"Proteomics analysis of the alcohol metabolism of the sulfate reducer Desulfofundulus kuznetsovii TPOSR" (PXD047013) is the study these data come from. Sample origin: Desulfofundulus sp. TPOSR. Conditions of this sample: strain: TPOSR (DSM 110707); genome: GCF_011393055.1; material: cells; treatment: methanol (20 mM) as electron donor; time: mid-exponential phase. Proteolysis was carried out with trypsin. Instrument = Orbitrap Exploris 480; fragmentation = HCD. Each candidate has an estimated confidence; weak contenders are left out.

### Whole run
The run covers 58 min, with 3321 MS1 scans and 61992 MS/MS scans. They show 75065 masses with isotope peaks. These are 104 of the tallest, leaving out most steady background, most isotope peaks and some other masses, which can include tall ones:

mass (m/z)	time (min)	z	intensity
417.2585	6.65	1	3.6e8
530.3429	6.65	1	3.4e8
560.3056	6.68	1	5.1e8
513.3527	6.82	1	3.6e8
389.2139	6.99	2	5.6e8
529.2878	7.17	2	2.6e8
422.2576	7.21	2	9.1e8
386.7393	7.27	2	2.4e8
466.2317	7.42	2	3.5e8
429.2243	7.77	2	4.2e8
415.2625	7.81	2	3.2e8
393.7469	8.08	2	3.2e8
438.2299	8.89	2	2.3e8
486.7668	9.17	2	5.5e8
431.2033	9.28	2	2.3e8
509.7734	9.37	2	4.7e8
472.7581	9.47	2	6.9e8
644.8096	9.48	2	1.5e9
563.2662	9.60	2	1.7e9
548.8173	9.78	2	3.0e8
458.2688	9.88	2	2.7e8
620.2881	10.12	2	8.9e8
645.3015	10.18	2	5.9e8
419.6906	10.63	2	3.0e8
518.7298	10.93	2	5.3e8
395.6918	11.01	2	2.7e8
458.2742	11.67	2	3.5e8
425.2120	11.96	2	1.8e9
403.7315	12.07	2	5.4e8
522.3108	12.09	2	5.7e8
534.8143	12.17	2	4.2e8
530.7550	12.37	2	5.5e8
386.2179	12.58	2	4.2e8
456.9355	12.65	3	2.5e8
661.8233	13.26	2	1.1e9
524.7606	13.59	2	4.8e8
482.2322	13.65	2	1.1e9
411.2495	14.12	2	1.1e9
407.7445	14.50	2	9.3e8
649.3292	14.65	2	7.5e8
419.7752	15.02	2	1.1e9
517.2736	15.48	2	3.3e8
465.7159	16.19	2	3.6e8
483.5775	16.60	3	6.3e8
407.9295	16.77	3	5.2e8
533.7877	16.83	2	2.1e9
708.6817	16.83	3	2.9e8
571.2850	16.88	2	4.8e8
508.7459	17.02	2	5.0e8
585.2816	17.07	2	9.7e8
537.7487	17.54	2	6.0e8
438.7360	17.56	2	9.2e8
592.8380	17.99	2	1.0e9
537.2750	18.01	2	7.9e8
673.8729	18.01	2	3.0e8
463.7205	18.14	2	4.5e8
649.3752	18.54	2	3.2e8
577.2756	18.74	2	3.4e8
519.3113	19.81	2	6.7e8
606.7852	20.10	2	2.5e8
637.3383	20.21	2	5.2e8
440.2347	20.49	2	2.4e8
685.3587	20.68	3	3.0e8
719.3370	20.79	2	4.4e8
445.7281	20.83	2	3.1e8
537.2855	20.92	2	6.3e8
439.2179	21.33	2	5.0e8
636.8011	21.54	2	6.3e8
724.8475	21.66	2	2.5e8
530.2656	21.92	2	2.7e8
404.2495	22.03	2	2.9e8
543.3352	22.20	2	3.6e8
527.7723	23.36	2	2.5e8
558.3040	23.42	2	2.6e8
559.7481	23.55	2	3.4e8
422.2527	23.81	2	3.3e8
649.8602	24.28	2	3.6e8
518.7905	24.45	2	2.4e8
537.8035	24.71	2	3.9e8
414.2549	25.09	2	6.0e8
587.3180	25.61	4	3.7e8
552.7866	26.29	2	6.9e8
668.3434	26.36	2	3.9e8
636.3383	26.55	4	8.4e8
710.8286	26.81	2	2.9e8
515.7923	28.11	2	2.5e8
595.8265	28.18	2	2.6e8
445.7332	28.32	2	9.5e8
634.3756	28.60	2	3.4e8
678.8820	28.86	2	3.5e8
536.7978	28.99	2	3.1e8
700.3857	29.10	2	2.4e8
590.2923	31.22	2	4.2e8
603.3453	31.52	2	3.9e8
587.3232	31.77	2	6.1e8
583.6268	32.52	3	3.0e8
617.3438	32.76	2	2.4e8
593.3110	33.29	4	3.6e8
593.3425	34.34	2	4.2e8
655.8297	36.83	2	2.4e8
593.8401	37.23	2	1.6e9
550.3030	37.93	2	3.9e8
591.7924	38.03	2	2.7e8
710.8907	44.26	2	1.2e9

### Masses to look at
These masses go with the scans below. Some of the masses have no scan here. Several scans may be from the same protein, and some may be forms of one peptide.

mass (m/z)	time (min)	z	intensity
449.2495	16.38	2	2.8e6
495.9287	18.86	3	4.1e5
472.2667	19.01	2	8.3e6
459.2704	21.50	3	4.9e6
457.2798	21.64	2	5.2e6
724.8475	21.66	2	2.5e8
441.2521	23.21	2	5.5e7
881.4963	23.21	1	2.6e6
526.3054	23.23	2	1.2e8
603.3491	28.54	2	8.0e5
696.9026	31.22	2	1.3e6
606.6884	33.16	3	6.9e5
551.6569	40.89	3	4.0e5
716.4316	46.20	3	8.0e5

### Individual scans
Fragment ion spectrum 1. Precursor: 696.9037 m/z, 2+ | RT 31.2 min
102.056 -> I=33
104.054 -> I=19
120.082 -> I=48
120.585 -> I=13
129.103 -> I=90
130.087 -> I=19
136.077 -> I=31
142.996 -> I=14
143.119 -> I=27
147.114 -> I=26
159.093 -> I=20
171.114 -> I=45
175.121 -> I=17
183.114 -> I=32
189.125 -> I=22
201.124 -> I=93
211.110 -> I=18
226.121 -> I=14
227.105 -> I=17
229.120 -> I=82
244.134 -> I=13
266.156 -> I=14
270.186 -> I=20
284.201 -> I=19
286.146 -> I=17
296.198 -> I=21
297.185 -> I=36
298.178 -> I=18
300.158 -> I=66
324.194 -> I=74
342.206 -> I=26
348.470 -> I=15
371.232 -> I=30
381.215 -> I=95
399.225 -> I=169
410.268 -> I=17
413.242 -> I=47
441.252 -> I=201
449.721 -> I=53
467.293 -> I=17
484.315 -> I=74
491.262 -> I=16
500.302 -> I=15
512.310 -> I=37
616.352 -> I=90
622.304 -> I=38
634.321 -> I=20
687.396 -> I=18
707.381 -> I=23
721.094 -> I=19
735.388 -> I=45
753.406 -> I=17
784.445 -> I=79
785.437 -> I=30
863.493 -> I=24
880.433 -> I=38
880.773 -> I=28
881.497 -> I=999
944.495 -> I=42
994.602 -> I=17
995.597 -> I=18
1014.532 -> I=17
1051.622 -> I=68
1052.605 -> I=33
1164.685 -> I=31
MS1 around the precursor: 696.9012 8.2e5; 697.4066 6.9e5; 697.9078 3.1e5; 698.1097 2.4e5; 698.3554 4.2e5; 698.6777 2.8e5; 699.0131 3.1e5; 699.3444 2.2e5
Annotated peaks:
| m/z | ion |
|---|---|
| 147.114 | y1 +K |
| 616.352 | y5 |
| 687.396 | y6 +A |
| 784.445 | y7 +P |
| 881.497 | y8 +P |
| 441.252 | y8^2 |
| 1164.685 | y11 +IGL |
| 229.120 | b2 +EV |
| 342.206 | b3 +I |
| 399.225 | b4 +G |
| 512.310 | b5 +L |
| 129.103 | y1-18 |
| 130.087 | y1-17 |
| 211.110 | b2-18 |
| 324.194 | b3-18 |
| 381.215 | b4-18 |
| 102.056 | a1 |
| 201.124 | a2 |
| 371.232 | a4 |
| 484.315 | a5 |
| 143.119 | int(IG-28) |
| 171.114 | int(IG) |
| 226.121 | int(PQ) |
| 270.186 | int(VIG) |
| 284.201 | int(IGL) |
| 491.262 | int(PPAPQ) |
| 622.304 | int(PPAPQM) |
| 104.054 | Imm-M |
Top candidate: EVIGLPPAPQMIK
Probability: 99%
Runners-up: none
Source protein: Dissimilatory sulfite reductase alpha subunit (SAMN02745219_00872, A0A1M6D9M2, Desulfofundulus thermosubterraneus)

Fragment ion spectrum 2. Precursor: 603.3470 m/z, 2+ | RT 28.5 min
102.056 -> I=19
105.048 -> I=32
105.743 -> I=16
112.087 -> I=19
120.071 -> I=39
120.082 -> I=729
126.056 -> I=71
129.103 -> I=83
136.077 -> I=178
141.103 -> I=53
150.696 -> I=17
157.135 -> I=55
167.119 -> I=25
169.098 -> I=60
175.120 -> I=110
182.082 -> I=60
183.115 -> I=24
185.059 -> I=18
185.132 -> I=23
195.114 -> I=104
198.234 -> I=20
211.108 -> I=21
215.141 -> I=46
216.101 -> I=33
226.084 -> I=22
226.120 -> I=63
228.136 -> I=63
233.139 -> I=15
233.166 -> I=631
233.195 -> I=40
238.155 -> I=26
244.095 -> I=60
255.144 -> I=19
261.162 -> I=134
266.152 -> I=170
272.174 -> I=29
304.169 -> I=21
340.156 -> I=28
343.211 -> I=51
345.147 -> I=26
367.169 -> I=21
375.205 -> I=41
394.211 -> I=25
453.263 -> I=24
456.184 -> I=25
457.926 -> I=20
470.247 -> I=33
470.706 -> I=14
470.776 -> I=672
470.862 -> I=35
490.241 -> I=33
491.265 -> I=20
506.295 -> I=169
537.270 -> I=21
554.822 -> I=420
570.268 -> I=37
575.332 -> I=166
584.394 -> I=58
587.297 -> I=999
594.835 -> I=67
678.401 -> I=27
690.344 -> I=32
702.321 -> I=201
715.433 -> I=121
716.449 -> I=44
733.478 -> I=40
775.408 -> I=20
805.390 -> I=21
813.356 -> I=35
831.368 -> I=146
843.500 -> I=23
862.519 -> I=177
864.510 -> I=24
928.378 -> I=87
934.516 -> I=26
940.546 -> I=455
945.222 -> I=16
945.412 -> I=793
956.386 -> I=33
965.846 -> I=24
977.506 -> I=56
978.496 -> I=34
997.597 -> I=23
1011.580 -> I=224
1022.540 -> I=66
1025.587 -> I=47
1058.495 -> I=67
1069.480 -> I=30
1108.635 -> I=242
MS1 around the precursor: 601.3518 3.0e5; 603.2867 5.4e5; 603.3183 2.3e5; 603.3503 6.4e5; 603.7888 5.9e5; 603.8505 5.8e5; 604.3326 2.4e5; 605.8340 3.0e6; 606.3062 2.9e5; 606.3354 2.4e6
Annotated peaks:
| m/z | ion |
|---|---|
| 175.120 | y1 +R |
| 272.174 | y2 +P |
| 343.211 | y3 +A |
| 584.394 | y5 +IK |
| 715.433 | y6 +M |
| 843.500 | y7 +Q |
| 940.546 | y8 +P |
| 470.776 | y8^2 |
| 1011.580 | y9 +A |
| 506.295 | y9^2 |
| 1108.635 | y10 +P |
| 554.822 | y10^2 |
| 195.114 | b2 +PP |
| 266.152 | b3 +A |
| 491.265 | b5 +PQ |
| 934.516 | b9 |
| 255.144 | y2-17 |
| 167.119 | a2 |
| 238.155 | a3 |
| 594.835 | parent-17^2 |
| 394.211 | int(PAPQ) |
| 470.247 | int(PQMI) |
| 112.087 | Imm-R-17 |
Top candidate: PPAPQMIKAPR
Probability: 99%
Runners-up: none
Source protein: Dissimilatory sulfite reductase alpha subunit (SAMN02745219_00872, A0A1M6D9M2, Desulfofundulus thermosubterraneus)

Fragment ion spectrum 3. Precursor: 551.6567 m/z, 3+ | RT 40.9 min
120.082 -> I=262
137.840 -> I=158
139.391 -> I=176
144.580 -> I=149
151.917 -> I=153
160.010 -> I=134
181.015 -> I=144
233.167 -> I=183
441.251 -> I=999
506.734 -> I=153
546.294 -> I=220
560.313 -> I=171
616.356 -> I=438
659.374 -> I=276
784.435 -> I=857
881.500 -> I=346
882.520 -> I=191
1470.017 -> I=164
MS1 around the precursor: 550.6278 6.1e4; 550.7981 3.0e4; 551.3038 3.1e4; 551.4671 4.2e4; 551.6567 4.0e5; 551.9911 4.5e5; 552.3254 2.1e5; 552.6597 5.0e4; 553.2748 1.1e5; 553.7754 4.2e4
Compared with scan 1, the neutral mass is about 260.16 Da heavier. The peaks in common include scan 1's y5, y7, y8 and y8^2. Moved by the same mass: scan 1's b4 to 659.374 (b6 here).
Annotated peaks:
| m/z | ion |
|---|---|
| 616.356 | y5 |
| 784.435 | y7 +PA |
| 881.500 | y8 +P |
| 441.251 | y8^2 |
| 659.374 | b6 |
| 233.167 | a2 |
| 120.082 | Imm-F |
Top candidate: FLEVIGLPPAPQMIK
Probability: 90%
Runners-up: none
Source protein: Dissimilatory sulfite reductase alpha subunit (SAMN02745219_00872, A0A1M6D9M2, Desulfofundulus thermosubterraneus)

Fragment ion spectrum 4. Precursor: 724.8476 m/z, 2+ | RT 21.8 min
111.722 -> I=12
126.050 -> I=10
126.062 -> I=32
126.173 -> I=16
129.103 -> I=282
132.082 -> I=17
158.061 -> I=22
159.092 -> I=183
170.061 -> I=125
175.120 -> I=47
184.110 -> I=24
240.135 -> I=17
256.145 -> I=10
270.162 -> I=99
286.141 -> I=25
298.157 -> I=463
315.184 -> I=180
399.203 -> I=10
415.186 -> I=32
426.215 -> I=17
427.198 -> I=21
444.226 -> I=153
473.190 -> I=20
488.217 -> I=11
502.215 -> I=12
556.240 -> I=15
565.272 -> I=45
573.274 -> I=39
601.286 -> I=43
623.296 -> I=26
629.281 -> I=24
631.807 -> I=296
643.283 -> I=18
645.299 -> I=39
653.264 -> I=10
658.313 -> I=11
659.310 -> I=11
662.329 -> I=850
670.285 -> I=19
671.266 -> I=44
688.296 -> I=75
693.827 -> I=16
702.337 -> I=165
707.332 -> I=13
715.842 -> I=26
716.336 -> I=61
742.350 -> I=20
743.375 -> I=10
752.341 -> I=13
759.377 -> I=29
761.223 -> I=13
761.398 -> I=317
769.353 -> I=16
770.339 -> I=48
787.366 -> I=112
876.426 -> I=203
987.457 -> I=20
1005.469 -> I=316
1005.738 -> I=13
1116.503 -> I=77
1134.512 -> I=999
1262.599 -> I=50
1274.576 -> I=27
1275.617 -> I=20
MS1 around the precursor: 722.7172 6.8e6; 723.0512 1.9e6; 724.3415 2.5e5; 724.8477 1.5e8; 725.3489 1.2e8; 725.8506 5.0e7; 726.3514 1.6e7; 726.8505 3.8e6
Annotated peaks:
| m/z | ion |
|---|---|
| 175.120 | y1 +R |
| 565.272 | y5 |
| 662.329 | y6 +P |
| 761.398 | y7 +V |
| 876.426 | y8 +D |
| 1005.469 | y9 +E |
| 1134.512 | y10 +E |
| 1262.599 | y11 +K |
| 631.807 | y11^2 |
| 315.184 | b2 +WK |
| 444.226 | b3 +E |
| 573.274 | b4 +E |
| 688.296 | b5 +D |
| 787.366 | b6 +V |
| 1274.576 | b11 |
| 645.299 | y6-17 |
| 987.457 | y9-18 |
| 1116.503 | y10-18 |
| 623.296 | y11-17^2 |
| 298.157 | b2-17 |
| 426.215 | b3-18 |
| 427.198 | b3-17 |
| 556.240 | b4-17 |
| 670.285 | b5-18 |
| 671.266 | b5-17 |
| 769.353 | b6-18 |
| 770.339 | b6-17 |
| 629.281 | b11-17^2 |
| 715.842 | parent-18^2 |
| 716.336 | parent-17^2 |
| 473.190 | int(EEDV) |
| 488.217 | int(PGGFE) |
| 502.215 | int(KEED) |
| 159.092 | Imm-W |
Top candidate: WKEEDVPGGFER
Probability: 99%
Runners-up: none
Source protein: Dissimilatory sulfite reductase alpha subunit (SAMN02745219_00872, A0A1M6D9M2, Desulfofundulus thermosubterraneus)

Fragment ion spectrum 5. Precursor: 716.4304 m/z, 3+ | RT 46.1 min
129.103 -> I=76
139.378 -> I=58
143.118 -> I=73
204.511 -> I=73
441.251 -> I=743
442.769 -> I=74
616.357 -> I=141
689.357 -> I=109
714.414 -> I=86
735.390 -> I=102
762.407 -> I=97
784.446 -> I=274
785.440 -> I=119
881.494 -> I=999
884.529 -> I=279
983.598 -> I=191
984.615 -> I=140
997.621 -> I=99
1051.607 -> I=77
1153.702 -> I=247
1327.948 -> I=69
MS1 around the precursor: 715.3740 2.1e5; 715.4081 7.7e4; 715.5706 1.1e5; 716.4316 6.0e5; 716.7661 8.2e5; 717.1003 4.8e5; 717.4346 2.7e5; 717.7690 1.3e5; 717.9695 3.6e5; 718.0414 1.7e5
Relative to scan 3, this peptide measures about 494.32 Da heavier. The peaks in common include scan 3's y5, y7, y8 and y8^2. Shifted by that mass: scan 3's b6 to 1153.702 (b11 here).
Annotated peaks:
| m/z | ion |
|---|---|
| 616.357 | y5 |
| 784.446 | y7 +PA |
| 881.494 | y8 +P |
| 441.251 | y8^2 |
| 1051.607 | y10 +GL |
| 884.529 | b8 |
| 442.769 | b8^2 |
| 983.598 | b9 +V |
| 1153.702 | b11 +IG |
| 129.103 | a2 |
Top candidate: VGLPKFLEVIGLPPAPQMIK
Probability: 90%
Runners-up: none
Source protein: Dissimilatory sulfite reductase alpha subunit (SAMN02745219_00872, A0A1M6D9M2, Desulfofundulus thermosubterraneus)

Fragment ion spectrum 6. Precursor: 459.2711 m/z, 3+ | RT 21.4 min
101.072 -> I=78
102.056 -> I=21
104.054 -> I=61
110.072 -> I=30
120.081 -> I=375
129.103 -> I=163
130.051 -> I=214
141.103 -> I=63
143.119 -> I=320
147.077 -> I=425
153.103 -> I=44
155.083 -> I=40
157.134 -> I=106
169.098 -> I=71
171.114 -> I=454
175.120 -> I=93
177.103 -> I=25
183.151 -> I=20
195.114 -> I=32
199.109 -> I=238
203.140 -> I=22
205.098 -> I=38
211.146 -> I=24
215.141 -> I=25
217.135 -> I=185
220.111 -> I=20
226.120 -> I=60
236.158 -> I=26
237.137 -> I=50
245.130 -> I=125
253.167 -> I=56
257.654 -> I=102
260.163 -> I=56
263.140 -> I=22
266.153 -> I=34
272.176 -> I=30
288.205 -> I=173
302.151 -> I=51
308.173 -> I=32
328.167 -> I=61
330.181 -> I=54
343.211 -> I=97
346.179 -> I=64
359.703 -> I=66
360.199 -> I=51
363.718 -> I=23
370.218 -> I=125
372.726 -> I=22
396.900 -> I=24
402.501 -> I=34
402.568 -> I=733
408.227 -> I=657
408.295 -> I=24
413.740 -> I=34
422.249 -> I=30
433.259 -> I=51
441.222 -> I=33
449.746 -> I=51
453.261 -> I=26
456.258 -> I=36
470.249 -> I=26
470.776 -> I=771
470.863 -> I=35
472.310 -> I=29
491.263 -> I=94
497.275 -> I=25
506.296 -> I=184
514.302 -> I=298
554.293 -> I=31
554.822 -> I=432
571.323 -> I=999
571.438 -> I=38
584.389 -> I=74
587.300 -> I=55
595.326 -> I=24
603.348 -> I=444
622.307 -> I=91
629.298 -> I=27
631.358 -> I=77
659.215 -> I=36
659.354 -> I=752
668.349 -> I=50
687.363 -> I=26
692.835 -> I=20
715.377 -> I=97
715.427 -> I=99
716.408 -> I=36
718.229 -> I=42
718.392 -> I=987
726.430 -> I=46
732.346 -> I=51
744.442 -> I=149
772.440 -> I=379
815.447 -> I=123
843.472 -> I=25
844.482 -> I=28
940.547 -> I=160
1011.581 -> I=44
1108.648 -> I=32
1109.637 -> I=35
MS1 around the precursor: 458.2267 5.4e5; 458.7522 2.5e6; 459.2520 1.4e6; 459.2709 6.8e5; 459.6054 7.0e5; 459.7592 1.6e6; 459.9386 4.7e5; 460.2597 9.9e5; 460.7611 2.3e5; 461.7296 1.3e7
Compared with scan 2, this peptide measures about 170.11 Da heavier. Recurring here: that scan's y5, y6, y8, y8^2, y9, y9^2, y10 and y10^2.
Annotated peaks:
| m/z | ion |
|---|---|
| 175.120 | y1 +R |
| 272.176 | y2 +P |
| 343.211 | y3 +A |
| 236.158 | y4^2 +K |
| 584.389 | y5 +I |
| 715.427 | y6 +M |
| 422.249 | y7^2 +Q |
| 940.547 | y8 +P |
| 470.776 | y8^2 |
| 1011.581 | y9 +A |
| 506.296 | y9^2 |
| 1108.648 | y10 +P |
| 554.822 | y10^2 |
| 370.218 | y10^3 |
| 603.348 | y11^2 +P |
| 402.568 | y11^3 |
| 171.114 | b2 +GL |
| 413.740 | y7-17^2 |
| 153.103 | b2-18 |
| 143.119 | a2 |
| 453.261 | parent-18^3 |
| 266.153 | int(PPA) |
| 470.249 | int(PQMI) |
| 491.263 | int(PPAPQ) |
| 622.307 | int(PPAPQM) |
| 101.072 | Imm-Q |
| 104.054 | Imm-M |
Top candidate: GLPPAPQMIKAPR
Probability: 99%
Runners-up: none
Source protein: Dissimilatory sulfite reductase alpha subunit (SAMN02745219_00872, A0A1M6D9M2, Desulfofundulus thermosubterraneus)

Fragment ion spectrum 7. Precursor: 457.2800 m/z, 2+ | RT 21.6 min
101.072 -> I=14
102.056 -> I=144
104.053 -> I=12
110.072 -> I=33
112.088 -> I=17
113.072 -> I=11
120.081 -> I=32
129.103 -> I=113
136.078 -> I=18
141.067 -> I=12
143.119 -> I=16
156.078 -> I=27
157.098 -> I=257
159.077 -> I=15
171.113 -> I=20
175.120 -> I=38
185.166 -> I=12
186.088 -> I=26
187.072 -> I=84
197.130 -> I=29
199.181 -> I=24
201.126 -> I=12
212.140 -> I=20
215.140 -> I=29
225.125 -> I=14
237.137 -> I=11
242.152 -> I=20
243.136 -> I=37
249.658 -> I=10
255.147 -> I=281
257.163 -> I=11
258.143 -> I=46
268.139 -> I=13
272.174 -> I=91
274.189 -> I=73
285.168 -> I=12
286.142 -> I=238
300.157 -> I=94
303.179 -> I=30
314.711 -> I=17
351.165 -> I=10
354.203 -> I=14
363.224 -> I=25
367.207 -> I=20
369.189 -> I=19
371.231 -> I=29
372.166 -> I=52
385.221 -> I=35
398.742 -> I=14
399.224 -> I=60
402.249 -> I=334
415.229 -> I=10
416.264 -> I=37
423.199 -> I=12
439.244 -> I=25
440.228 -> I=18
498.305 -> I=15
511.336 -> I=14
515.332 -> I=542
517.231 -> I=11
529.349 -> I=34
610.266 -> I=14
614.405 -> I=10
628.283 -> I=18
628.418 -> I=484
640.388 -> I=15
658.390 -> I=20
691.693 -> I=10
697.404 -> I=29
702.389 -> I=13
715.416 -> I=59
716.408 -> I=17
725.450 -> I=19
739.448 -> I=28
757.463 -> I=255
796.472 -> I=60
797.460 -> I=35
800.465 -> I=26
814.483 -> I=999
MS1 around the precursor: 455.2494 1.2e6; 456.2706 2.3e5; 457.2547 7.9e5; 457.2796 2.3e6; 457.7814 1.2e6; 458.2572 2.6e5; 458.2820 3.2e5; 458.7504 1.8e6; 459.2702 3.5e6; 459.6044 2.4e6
Annotated peaks:
| m/z | ion |
|---|---|
| 274.189 | y2 +RV |
| 402.249 | y3 +Q |
| 515.332 | y4 +I |
| 628.418 | y5 +L |
| 314.711 | y5^2 |
| 757.463 | y6 +E |
| 814.483 | y7 +G |
| 157.098 | b2 +VG |
| 286.142 | b3 +E |
| 399.224 | b4 +L |
| 796.472 | b7 +IQR |
| 398.742 | b7^2 |
| 257.163 | y2-17 |
| 385.221 | y3-17 |
| 498.305 | y4-17 |
| 249.658 | y4-17^2 |
| 739.448 | y6-18 |
| 797.460 | y7-17 |
| 129.103 | a2 |
| 258.143 | a3 |
| 371.231 | a4 |
| 159.077 | int(GE-28) |
| 187.072 | int(GE) |
| 215.140 | int(EL-28) |
| 225.125 | int(EL-18) |
| 242.152 | int(IQ) |
| 243.136 | int(EL) |
| 285.168 | int(QR) |
| 300.157 | int(GEL) |
| 511.336 | int(LIQR) |
| 101.072 | Imm-Q |
| 102.056 | Imm-E |
| 112.088 | Imm-R-17 |
Top candidate: VGELIQRV
Probability: 99%
Runners-up: none
Source protein: Dissimilatory sulfite reductase alpha subunit (SAMN02745219_00872, A0A1M6D9M2, Desulfofundulus thermosubterraneus)

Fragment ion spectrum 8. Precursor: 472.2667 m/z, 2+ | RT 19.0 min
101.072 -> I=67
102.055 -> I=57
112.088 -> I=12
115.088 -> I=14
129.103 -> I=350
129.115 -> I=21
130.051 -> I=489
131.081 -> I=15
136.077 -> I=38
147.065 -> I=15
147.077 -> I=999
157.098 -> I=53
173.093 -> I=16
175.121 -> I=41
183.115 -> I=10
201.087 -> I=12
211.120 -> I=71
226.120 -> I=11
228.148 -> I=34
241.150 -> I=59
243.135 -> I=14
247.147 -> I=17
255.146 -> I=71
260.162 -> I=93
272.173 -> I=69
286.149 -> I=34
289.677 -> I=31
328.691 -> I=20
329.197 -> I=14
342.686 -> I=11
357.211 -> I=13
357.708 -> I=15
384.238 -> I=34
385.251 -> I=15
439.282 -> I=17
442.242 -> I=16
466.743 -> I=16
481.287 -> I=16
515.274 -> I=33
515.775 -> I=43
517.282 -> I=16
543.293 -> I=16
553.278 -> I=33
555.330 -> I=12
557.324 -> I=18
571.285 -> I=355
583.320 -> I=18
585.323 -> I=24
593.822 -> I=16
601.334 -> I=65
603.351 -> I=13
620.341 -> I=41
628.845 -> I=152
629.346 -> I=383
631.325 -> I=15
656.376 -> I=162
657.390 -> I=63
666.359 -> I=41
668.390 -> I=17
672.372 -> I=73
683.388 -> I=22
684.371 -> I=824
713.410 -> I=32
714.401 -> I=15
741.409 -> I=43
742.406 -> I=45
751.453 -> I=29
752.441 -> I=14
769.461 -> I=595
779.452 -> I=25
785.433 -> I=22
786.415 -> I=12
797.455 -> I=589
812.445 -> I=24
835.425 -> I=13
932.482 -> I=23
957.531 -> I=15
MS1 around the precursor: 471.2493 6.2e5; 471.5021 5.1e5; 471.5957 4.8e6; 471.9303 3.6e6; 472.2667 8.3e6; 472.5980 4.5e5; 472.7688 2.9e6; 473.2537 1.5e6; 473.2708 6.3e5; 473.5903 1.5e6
Annotated peaks:
| m/z | ion |
|---|---|
| 147.077 | y1 +Q |
| 260.162 | y2 +I |
| 286.149 | b2 +ER |
| 442.242 | b4 +VG |
| 571.285 | b5 +E |
| 684.371 | b6 +L |
| 342.686 | b6^2 |
| 797.455 | b7 +I |
| 130.051 | y1-17 |
| 243.135 | y2-17 |
| 553.278 | b5-18 |
| 666.359 | b6-18 |
| 779.452 | b7-18 |
| 102.055 | a1 |
| 543.293 | a5 |
| 656.376 | a6 |
| 769.461 | a7 |
| 129.103 | int(VG-28) |
| 157.098 | int(VG) |
| 101.072 | Imm-Q |
| 112.088 | Imm-R-17 |
| 129.115 | Imm-R |
Top candidate: ERVGELIQ
Probability: 90%
Runners-up: none
Source protein: Dissimilatory sulfite reductase alpha subunit (SAMN02745219_00872, A0A1M6D9M2, Desulfofundulus thermosubterraneus)

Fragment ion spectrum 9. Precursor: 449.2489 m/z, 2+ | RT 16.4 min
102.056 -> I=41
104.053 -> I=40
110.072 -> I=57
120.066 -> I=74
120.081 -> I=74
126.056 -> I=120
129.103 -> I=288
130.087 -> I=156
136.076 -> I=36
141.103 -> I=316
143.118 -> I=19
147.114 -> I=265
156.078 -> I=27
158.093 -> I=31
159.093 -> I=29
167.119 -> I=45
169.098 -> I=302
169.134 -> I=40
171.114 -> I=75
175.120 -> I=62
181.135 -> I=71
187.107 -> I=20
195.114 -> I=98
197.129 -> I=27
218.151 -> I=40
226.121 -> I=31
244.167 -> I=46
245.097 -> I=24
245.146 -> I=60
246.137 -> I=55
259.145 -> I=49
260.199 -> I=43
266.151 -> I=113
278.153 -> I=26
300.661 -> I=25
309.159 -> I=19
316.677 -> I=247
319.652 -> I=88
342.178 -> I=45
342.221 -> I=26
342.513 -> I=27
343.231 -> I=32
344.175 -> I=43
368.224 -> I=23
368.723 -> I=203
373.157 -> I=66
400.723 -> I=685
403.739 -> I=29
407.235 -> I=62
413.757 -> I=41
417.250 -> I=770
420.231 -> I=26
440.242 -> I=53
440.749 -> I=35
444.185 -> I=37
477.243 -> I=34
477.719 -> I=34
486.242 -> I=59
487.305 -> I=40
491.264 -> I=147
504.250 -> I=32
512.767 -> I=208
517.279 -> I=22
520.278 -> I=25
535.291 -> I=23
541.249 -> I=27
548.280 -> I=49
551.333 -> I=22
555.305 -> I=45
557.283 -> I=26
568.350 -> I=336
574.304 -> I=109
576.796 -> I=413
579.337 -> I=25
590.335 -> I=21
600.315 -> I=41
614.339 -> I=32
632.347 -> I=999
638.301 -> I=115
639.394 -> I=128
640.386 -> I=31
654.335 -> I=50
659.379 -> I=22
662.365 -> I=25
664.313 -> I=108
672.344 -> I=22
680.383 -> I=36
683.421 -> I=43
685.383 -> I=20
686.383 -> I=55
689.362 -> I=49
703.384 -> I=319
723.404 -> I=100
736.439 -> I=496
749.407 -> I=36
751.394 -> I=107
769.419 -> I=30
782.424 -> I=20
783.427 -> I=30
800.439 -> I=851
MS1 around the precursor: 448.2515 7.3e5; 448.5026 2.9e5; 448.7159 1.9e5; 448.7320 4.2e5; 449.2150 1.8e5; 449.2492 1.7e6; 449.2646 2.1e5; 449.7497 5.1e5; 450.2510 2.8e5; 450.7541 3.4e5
Relative to scan 2, this peptide measures about 308.20 Da lighter. Shared peaks include that scan's b2, b3 and b5. Moved by the same mass, divided by the ion's charge: scan 2's y6 to 407.235 (y3 here), y7 to 535.291 (y4 here), y8 to 632.347 (y5 here), y8^2 to 316.677 (y5^2 here), y9 to 703.384 (y6 here).
Annotated peaks:
| m/z | ion |
|---|---|
| 147.114 | y1 +K |
| 260.199 | y2 +I |
| 407.235 | y3 +M(ox) |
| 535.291 | y4 +Q |
| 632.347 | y5 +P |
| 316.677 | y5^2 |
| 703.384 | y6 +A |
| 800.439 | y7 +P |
| 400.723 | y7^2 |
| 195.114 | b2 +PP |
| 266.151 | b3 +A |
| 491.264 | b5 +PQ |
| 638.301 | b6 +M(ox) |
| 129.103 | y1-18 |
| 130.087 | y1-17 |
| 568.350 | y5-64 |
| 736.439 | y7-64 |
| 368.723 | y7-64^2 |
| 574.304 | b6-64 |
| 167.119 | a2 |
| 417.250 | parent-64^2 |
| 440.242 | parent-18^2 |
| 141.103 | int(PA-28) |
| 169.098 | int(PA) |
| 226.121 | int(PQ) |
| 373.157 | int(PQM(ox)) |
| 486.242 | int(PQM(ox)I) |
| 541.249 | int(PAPQM(ox)) |
| 654.335 | int(PAPQM(ox)I) |
| 104.053 | Imm-M |
Top candidate: PPAPQM(ox)IK
Probability: 99%
Runners-up: none
Source protein: Dissimilatory sulfite reductase alpha subunit (SAMN02745219_00872, A0A1M6D9M2, Desulfofundulus thermosubterraneus)

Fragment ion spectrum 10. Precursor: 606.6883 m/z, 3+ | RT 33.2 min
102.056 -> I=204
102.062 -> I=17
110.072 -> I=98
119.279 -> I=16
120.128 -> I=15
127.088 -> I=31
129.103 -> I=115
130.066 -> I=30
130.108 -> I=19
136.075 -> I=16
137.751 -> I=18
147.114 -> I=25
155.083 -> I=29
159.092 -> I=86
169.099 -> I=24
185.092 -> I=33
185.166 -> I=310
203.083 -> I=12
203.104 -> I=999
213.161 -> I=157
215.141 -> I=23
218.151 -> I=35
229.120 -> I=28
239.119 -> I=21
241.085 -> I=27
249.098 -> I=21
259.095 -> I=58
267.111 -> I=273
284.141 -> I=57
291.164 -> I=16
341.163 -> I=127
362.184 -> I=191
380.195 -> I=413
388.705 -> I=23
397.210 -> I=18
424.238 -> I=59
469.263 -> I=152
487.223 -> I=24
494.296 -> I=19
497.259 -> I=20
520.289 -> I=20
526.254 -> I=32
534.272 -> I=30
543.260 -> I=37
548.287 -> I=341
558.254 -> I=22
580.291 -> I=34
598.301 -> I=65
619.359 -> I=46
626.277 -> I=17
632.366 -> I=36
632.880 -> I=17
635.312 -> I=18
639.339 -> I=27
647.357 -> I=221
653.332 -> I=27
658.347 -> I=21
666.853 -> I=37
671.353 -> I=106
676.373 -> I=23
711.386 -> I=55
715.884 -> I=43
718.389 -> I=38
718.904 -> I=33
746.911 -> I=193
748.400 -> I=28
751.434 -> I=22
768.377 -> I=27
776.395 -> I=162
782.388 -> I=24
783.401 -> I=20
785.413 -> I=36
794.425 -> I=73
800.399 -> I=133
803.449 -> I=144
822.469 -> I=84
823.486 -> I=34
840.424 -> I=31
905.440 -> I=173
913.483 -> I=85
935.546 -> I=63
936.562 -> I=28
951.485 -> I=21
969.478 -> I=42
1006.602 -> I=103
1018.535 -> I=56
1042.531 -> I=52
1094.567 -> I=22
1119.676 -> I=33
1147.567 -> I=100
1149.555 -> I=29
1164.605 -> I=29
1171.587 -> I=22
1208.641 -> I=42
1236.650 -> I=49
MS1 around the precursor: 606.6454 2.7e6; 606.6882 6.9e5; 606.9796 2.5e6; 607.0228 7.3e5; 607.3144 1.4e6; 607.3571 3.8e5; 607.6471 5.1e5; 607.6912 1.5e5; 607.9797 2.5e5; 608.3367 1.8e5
Annotated peaks:
| m/z | ion |
|---|---|
| 147.114 | y1 +K |
| 218.151 | y2 +A |
| 494.296 | y4 +LY |
| 751.434 | y6 +KE |
| 822.469 | y7 +A |
| 935.546 | y8 +I |
| 1006.602 | y9 +A |
| 1119.676 | y10 +L |
| 632.366 | y12^2 +GS |
| 718.389 | y14^2 +GD |
| 746.911 | y15^2 +G |
| 803.449 | y16^2 +I |
| 213.161 | b2 +VI |
| 129.103 | y1-18 |
| 794.425 | b9-18 |
| 185.166 | a2 |
| 102.056 | Imm-E |
| 136.075 | Imm-Y |
| 130.108 | y1-18 13C |
Top candidate: VIIGGDGSLAIAKELYAK
Probability: 99%
Runners-up: none
Source protein: a variant or close relative of ATP-dependent 6-phosphofructokinase (pfkA, A0A1M6DFJ2, Desulfofundulus thermosubterraneus)

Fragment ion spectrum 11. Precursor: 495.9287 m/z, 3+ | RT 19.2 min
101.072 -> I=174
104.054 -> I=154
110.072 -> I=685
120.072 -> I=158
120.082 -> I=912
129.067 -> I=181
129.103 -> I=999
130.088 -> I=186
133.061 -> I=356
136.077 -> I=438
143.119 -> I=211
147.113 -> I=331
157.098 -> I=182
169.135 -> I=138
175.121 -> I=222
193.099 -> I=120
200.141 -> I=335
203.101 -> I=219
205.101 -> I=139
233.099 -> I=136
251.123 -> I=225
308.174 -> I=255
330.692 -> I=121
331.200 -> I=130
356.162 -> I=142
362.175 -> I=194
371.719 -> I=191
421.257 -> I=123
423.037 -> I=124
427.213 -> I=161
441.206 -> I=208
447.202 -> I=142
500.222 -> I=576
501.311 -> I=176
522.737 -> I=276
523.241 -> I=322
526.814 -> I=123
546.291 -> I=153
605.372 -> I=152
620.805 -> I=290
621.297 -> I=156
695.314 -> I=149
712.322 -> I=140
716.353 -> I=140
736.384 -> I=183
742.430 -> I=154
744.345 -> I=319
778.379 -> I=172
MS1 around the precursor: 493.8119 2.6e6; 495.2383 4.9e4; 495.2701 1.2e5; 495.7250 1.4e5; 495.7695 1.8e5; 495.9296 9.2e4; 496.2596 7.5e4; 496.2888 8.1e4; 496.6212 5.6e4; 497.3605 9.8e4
Annotated peaks:
| m/z | ion |
|---|---|
| 147.113 | y1 +K |
| 605.372 | y5 |
| 742.430 | y6 +H |
| 371.719 | y6^2 |
| 136.077 | b2^2 +NR |
| 500.222 | b4 +DN |
| 744.345 | b6 +PF |
| 441.206 | b7^2 +H |
| 522.737 | b8^2 +Y |
| 620.805 | b10^2 +PV |
| 129.103 | y1-18 |
| 130.088 | y1-17 |
| 716.353 | a6 |
| 110.072 | Imm-H |
| 120.082 | Imm-F |
| 523.241 | b8^2 13C |
Top candidate: NRDNPFHYPVVK
Probability: 99%
Runners-up: none
Source protein: ATP-dependent 6-phosphofructokinase (pfkA, A0A1M6DFJ2, Desulfofundulus thermosubterraneus)

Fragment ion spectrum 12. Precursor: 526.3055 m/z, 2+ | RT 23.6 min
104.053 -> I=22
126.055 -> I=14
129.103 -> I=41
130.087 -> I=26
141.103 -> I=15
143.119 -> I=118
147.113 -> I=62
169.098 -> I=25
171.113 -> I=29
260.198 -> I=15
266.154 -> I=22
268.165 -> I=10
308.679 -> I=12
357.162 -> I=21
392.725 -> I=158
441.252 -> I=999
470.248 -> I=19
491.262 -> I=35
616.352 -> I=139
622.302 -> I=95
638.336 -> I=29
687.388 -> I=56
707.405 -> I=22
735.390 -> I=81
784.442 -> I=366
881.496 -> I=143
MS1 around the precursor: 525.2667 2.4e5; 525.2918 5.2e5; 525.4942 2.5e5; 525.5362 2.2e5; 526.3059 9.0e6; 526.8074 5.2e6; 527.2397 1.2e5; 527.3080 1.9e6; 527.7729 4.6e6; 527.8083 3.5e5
Against scan 6, this peptide measures about 324.20 Da lighter. Shared peaks include that scan's b2. Moved by the same mass, divided by the ion's charge: that scan's y5 to 260.198 (y2 here), y8 to 616.352 (y5 here), y8^2 to 308.679 (y5^2 here), y9 to 687.388 (y6 here), y10 to 784.442 (y7 here).
Annotated peaks:
| m/z | ion |
|---|---|
| 147.113 | y1 +K |
| 260.198 | y2 +I |
| 616.352 | y5 +PQM |
| 308.679 | y5^2 |
| 687.388 | y6 +A |
| 784.442 | y7 +P |
| 392.725 | y7^2 |
| 881.496 | y8 +P |
| 441.252 | y8^2 |
| 171.113 | b2 +GL |
| 268.165 | b3 +P |
| 129.103 | y1-18 |
| 130.087 | y1-17 |
| 143.119 | a2 |
| 141.103 | int(PA-28) |
| 169.098 | int(PA) |
| 266.154 | int(PPA) |
| 357.162 | int(PQM) |
| 470.248 | int(PQMI) |
| 491.262 | int(PPAPQ) |
| 622.302 | int(PPAPQM) |
| 638.336 | int(PAPQMI) |
| 104.053 | Imm-M |
Top candidate: GLPPAPQMIK
Probability: 99%
Runners-up: none
Source protein: Dissimilatory sulfite reductase alpha subunit (SAMN02745219_00872, A0A1M6D9M2, Desulfofundulus thermosubterraneus)

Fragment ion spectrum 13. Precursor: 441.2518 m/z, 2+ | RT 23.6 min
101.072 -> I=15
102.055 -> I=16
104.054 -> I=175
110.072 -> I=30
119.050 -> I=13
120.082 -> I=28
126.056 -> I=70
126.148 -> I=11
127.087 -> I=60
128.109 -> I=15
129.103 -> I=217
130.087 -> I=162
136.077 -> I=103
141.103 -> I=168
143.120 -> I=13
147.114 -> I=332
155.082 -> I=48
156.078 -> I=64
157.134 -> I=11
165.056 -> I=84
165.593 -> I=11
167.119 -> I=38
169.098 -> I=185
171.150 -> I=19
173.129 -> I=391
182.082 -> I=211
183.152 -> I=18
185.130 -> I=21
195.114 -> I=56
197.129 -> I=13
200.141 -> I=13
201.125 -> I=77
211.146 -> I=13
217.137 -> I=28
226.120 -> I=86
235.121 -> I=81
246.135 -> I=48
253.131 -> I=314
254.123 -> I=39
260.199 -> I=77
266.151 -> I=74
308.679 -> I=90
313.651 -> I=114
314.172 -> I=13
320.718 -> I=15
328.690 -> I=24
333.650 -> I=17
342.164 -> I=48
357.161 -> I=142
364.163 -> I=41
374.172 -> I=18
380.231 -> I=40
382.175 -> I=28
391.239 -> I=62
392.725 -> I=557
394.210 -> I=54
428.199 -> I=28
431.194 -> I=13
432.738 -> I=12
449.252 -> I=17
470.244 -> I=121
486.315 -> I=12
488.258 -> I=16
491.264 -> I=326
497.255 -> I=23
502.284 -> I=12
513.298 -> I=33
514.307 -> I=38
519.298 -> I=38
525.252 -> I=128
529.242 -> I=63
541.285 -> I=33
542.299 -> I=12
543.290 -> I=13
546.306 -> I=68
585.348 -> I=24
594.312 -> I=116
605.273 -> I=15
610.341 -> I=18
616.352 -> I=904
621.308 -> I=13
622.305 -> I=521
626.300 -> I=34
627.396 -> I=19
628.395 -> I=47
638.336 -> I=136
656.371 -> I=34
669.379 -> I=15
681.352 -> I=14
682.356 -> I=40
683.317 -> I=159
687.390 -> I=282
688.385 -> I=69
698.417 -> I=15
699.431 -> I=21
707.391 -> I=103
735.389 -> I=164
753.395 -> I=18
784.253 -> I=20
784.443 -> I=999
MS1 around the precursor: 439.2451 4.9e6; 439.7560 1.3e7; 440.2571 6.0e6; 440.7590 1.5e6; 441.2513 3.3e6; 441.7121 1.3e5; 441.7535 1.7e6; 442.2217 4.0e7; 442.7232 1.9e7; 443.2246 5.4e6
Against scan 9, this peptide measures about 15.99 Da lighter. Shared peaks include scan 9's b2, b3, b5, y1 and y2. Moved by the same mass, divided by the ion's charge: scan 9's b6 to 622.305, y3 to 391.239, y4 to 519.298, y5 to 616.352, y5^2 to 308.679.
Annotated peaks:
| m/z | ion |
|---|---|
| 147.114 | y1 +K |
| 260.199 | y2 +I |
| 391.239 | y3 +M |
| 519.298 | y4 +Q |
| 616.352 | y5 +P |
| 308.679 | y5^2 |
| 687.390 | y6 +A |
| 784.443 | y7 +P |
| 392.725 | y7^2 |
| 195.114 | b2 +PP |
| 266.151 | b3 +A |
| 491.264 | b5 +PQ |
| 622.305 | b6 +M |
| 735.389 | b7 +I |
| 129.103 | y1-18 |
| 130.087 | y1-17 |
| 605.273 | b6-17 |
| 167.119 | a2 |
| 594.312 | a6 |
| 707.391 | a7 |
| 432.738 | parent-17^2 |
| 141.103 | int(PA-28) |
| 169.098 | int(PA) |
| 226.120 | int(PQ) |
| 357.161 | int(PQM) |
| 394.210 | int(PAPQ) |
| 428.199 | int(APQM) |
| 470.244 | int(PQMI) |
| 525.252 | int(PAPQM) |
| 638.336 | int(PAPQMI) |
| 101.072 | Imm-Q |
| 104.054 | Imm-M |
Top candidate: PPAPQMIK
Probability: 99%
Runners-up: none
Source protein: Dissimilatory sulfite reductase alpha subunit (SAMN02745219_00872, A0A1M6D9M2, Desulfofundulus thermosubterraneus)

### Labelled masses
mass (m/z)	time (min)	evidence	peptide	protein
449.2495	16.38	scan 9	PPAPQM(ox)IK	Dissimilatory sulfite reductase alpha subunit (A0A1M6D9M2)
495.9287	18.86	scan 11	NRDNPFHYPVVK	pfkA
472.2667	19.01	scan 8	ERVGELIQ	Dissimilatory sulfite reductase alpha subunit (A0A1M6D9M2)
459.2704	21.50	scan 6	GLPPAPQMIKAPR	Dissimilatory sulfite reductase alpha subunit (A0A1M6D9M2)
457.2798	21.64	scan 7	VGELIQRV	Dissimilatory sulfite reductase alpha subunit (A0A1M6D9M2)
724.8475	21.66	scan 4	WKEEDVPGGFER	Dissimilatory sulfite reductase alpha subunit (A0A1M6D9M2)
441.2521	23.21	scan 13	PPAPQMIK	Dissimilatory sulfite reductase alpha subunit (A0A1M6D9M2)
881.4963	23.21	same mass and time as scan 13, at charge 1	PPAPQMIK	Dissimilatory sulfite reductase alpha subunit (A0A1M6D9M2)
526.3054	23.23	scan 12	GLPPAPQMIK	Dissimilatory sulfite reductase alpha subunit (A0A1M6D9M2)
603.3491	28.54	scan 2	PPAPQMIKAPR	Dissimilatory sulfite reductase alpha subunit (A0A1M6D9M2)
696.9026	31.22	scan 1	EVIGLPPAPQMIK	Dissimilatory sulfite reductase alpha subunit (A0A1M6D9M2)
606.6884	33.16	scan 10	VIIGGDGSLAIAKELYAK	a variant or close relative of pfkA
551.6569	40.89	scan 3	FLEVIGLPPAPQMIK	Dissimilatory sulfite reductase alpha subunit (A0A1M6D9M2)
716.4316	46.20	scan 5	VGLPKFLEVIGLPPAPQMIK	Dissimilatory sulfite reductase alpha subunit (A0A1M6D9M2)

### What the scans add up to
- Scans 1, 2, 3, 4, 5, 6, 7, 8, 9, 12 and 13: 10 peptides of Dissimilatory sulfite reductase alpha subunit (SAMN02745219_00872, A0A1M6D9M2, Desulfofundulus thermosubterraneus). These scans cover residues 411-442 and 449-460 of its 471 residues.
- Scans 10 and 11: 2 peptides of ATP-dependent 6-phosphofructokinase (pfkA, A0A1M6DFJ2, Desulfofundulus thermosubterraneus) or of its close relatives.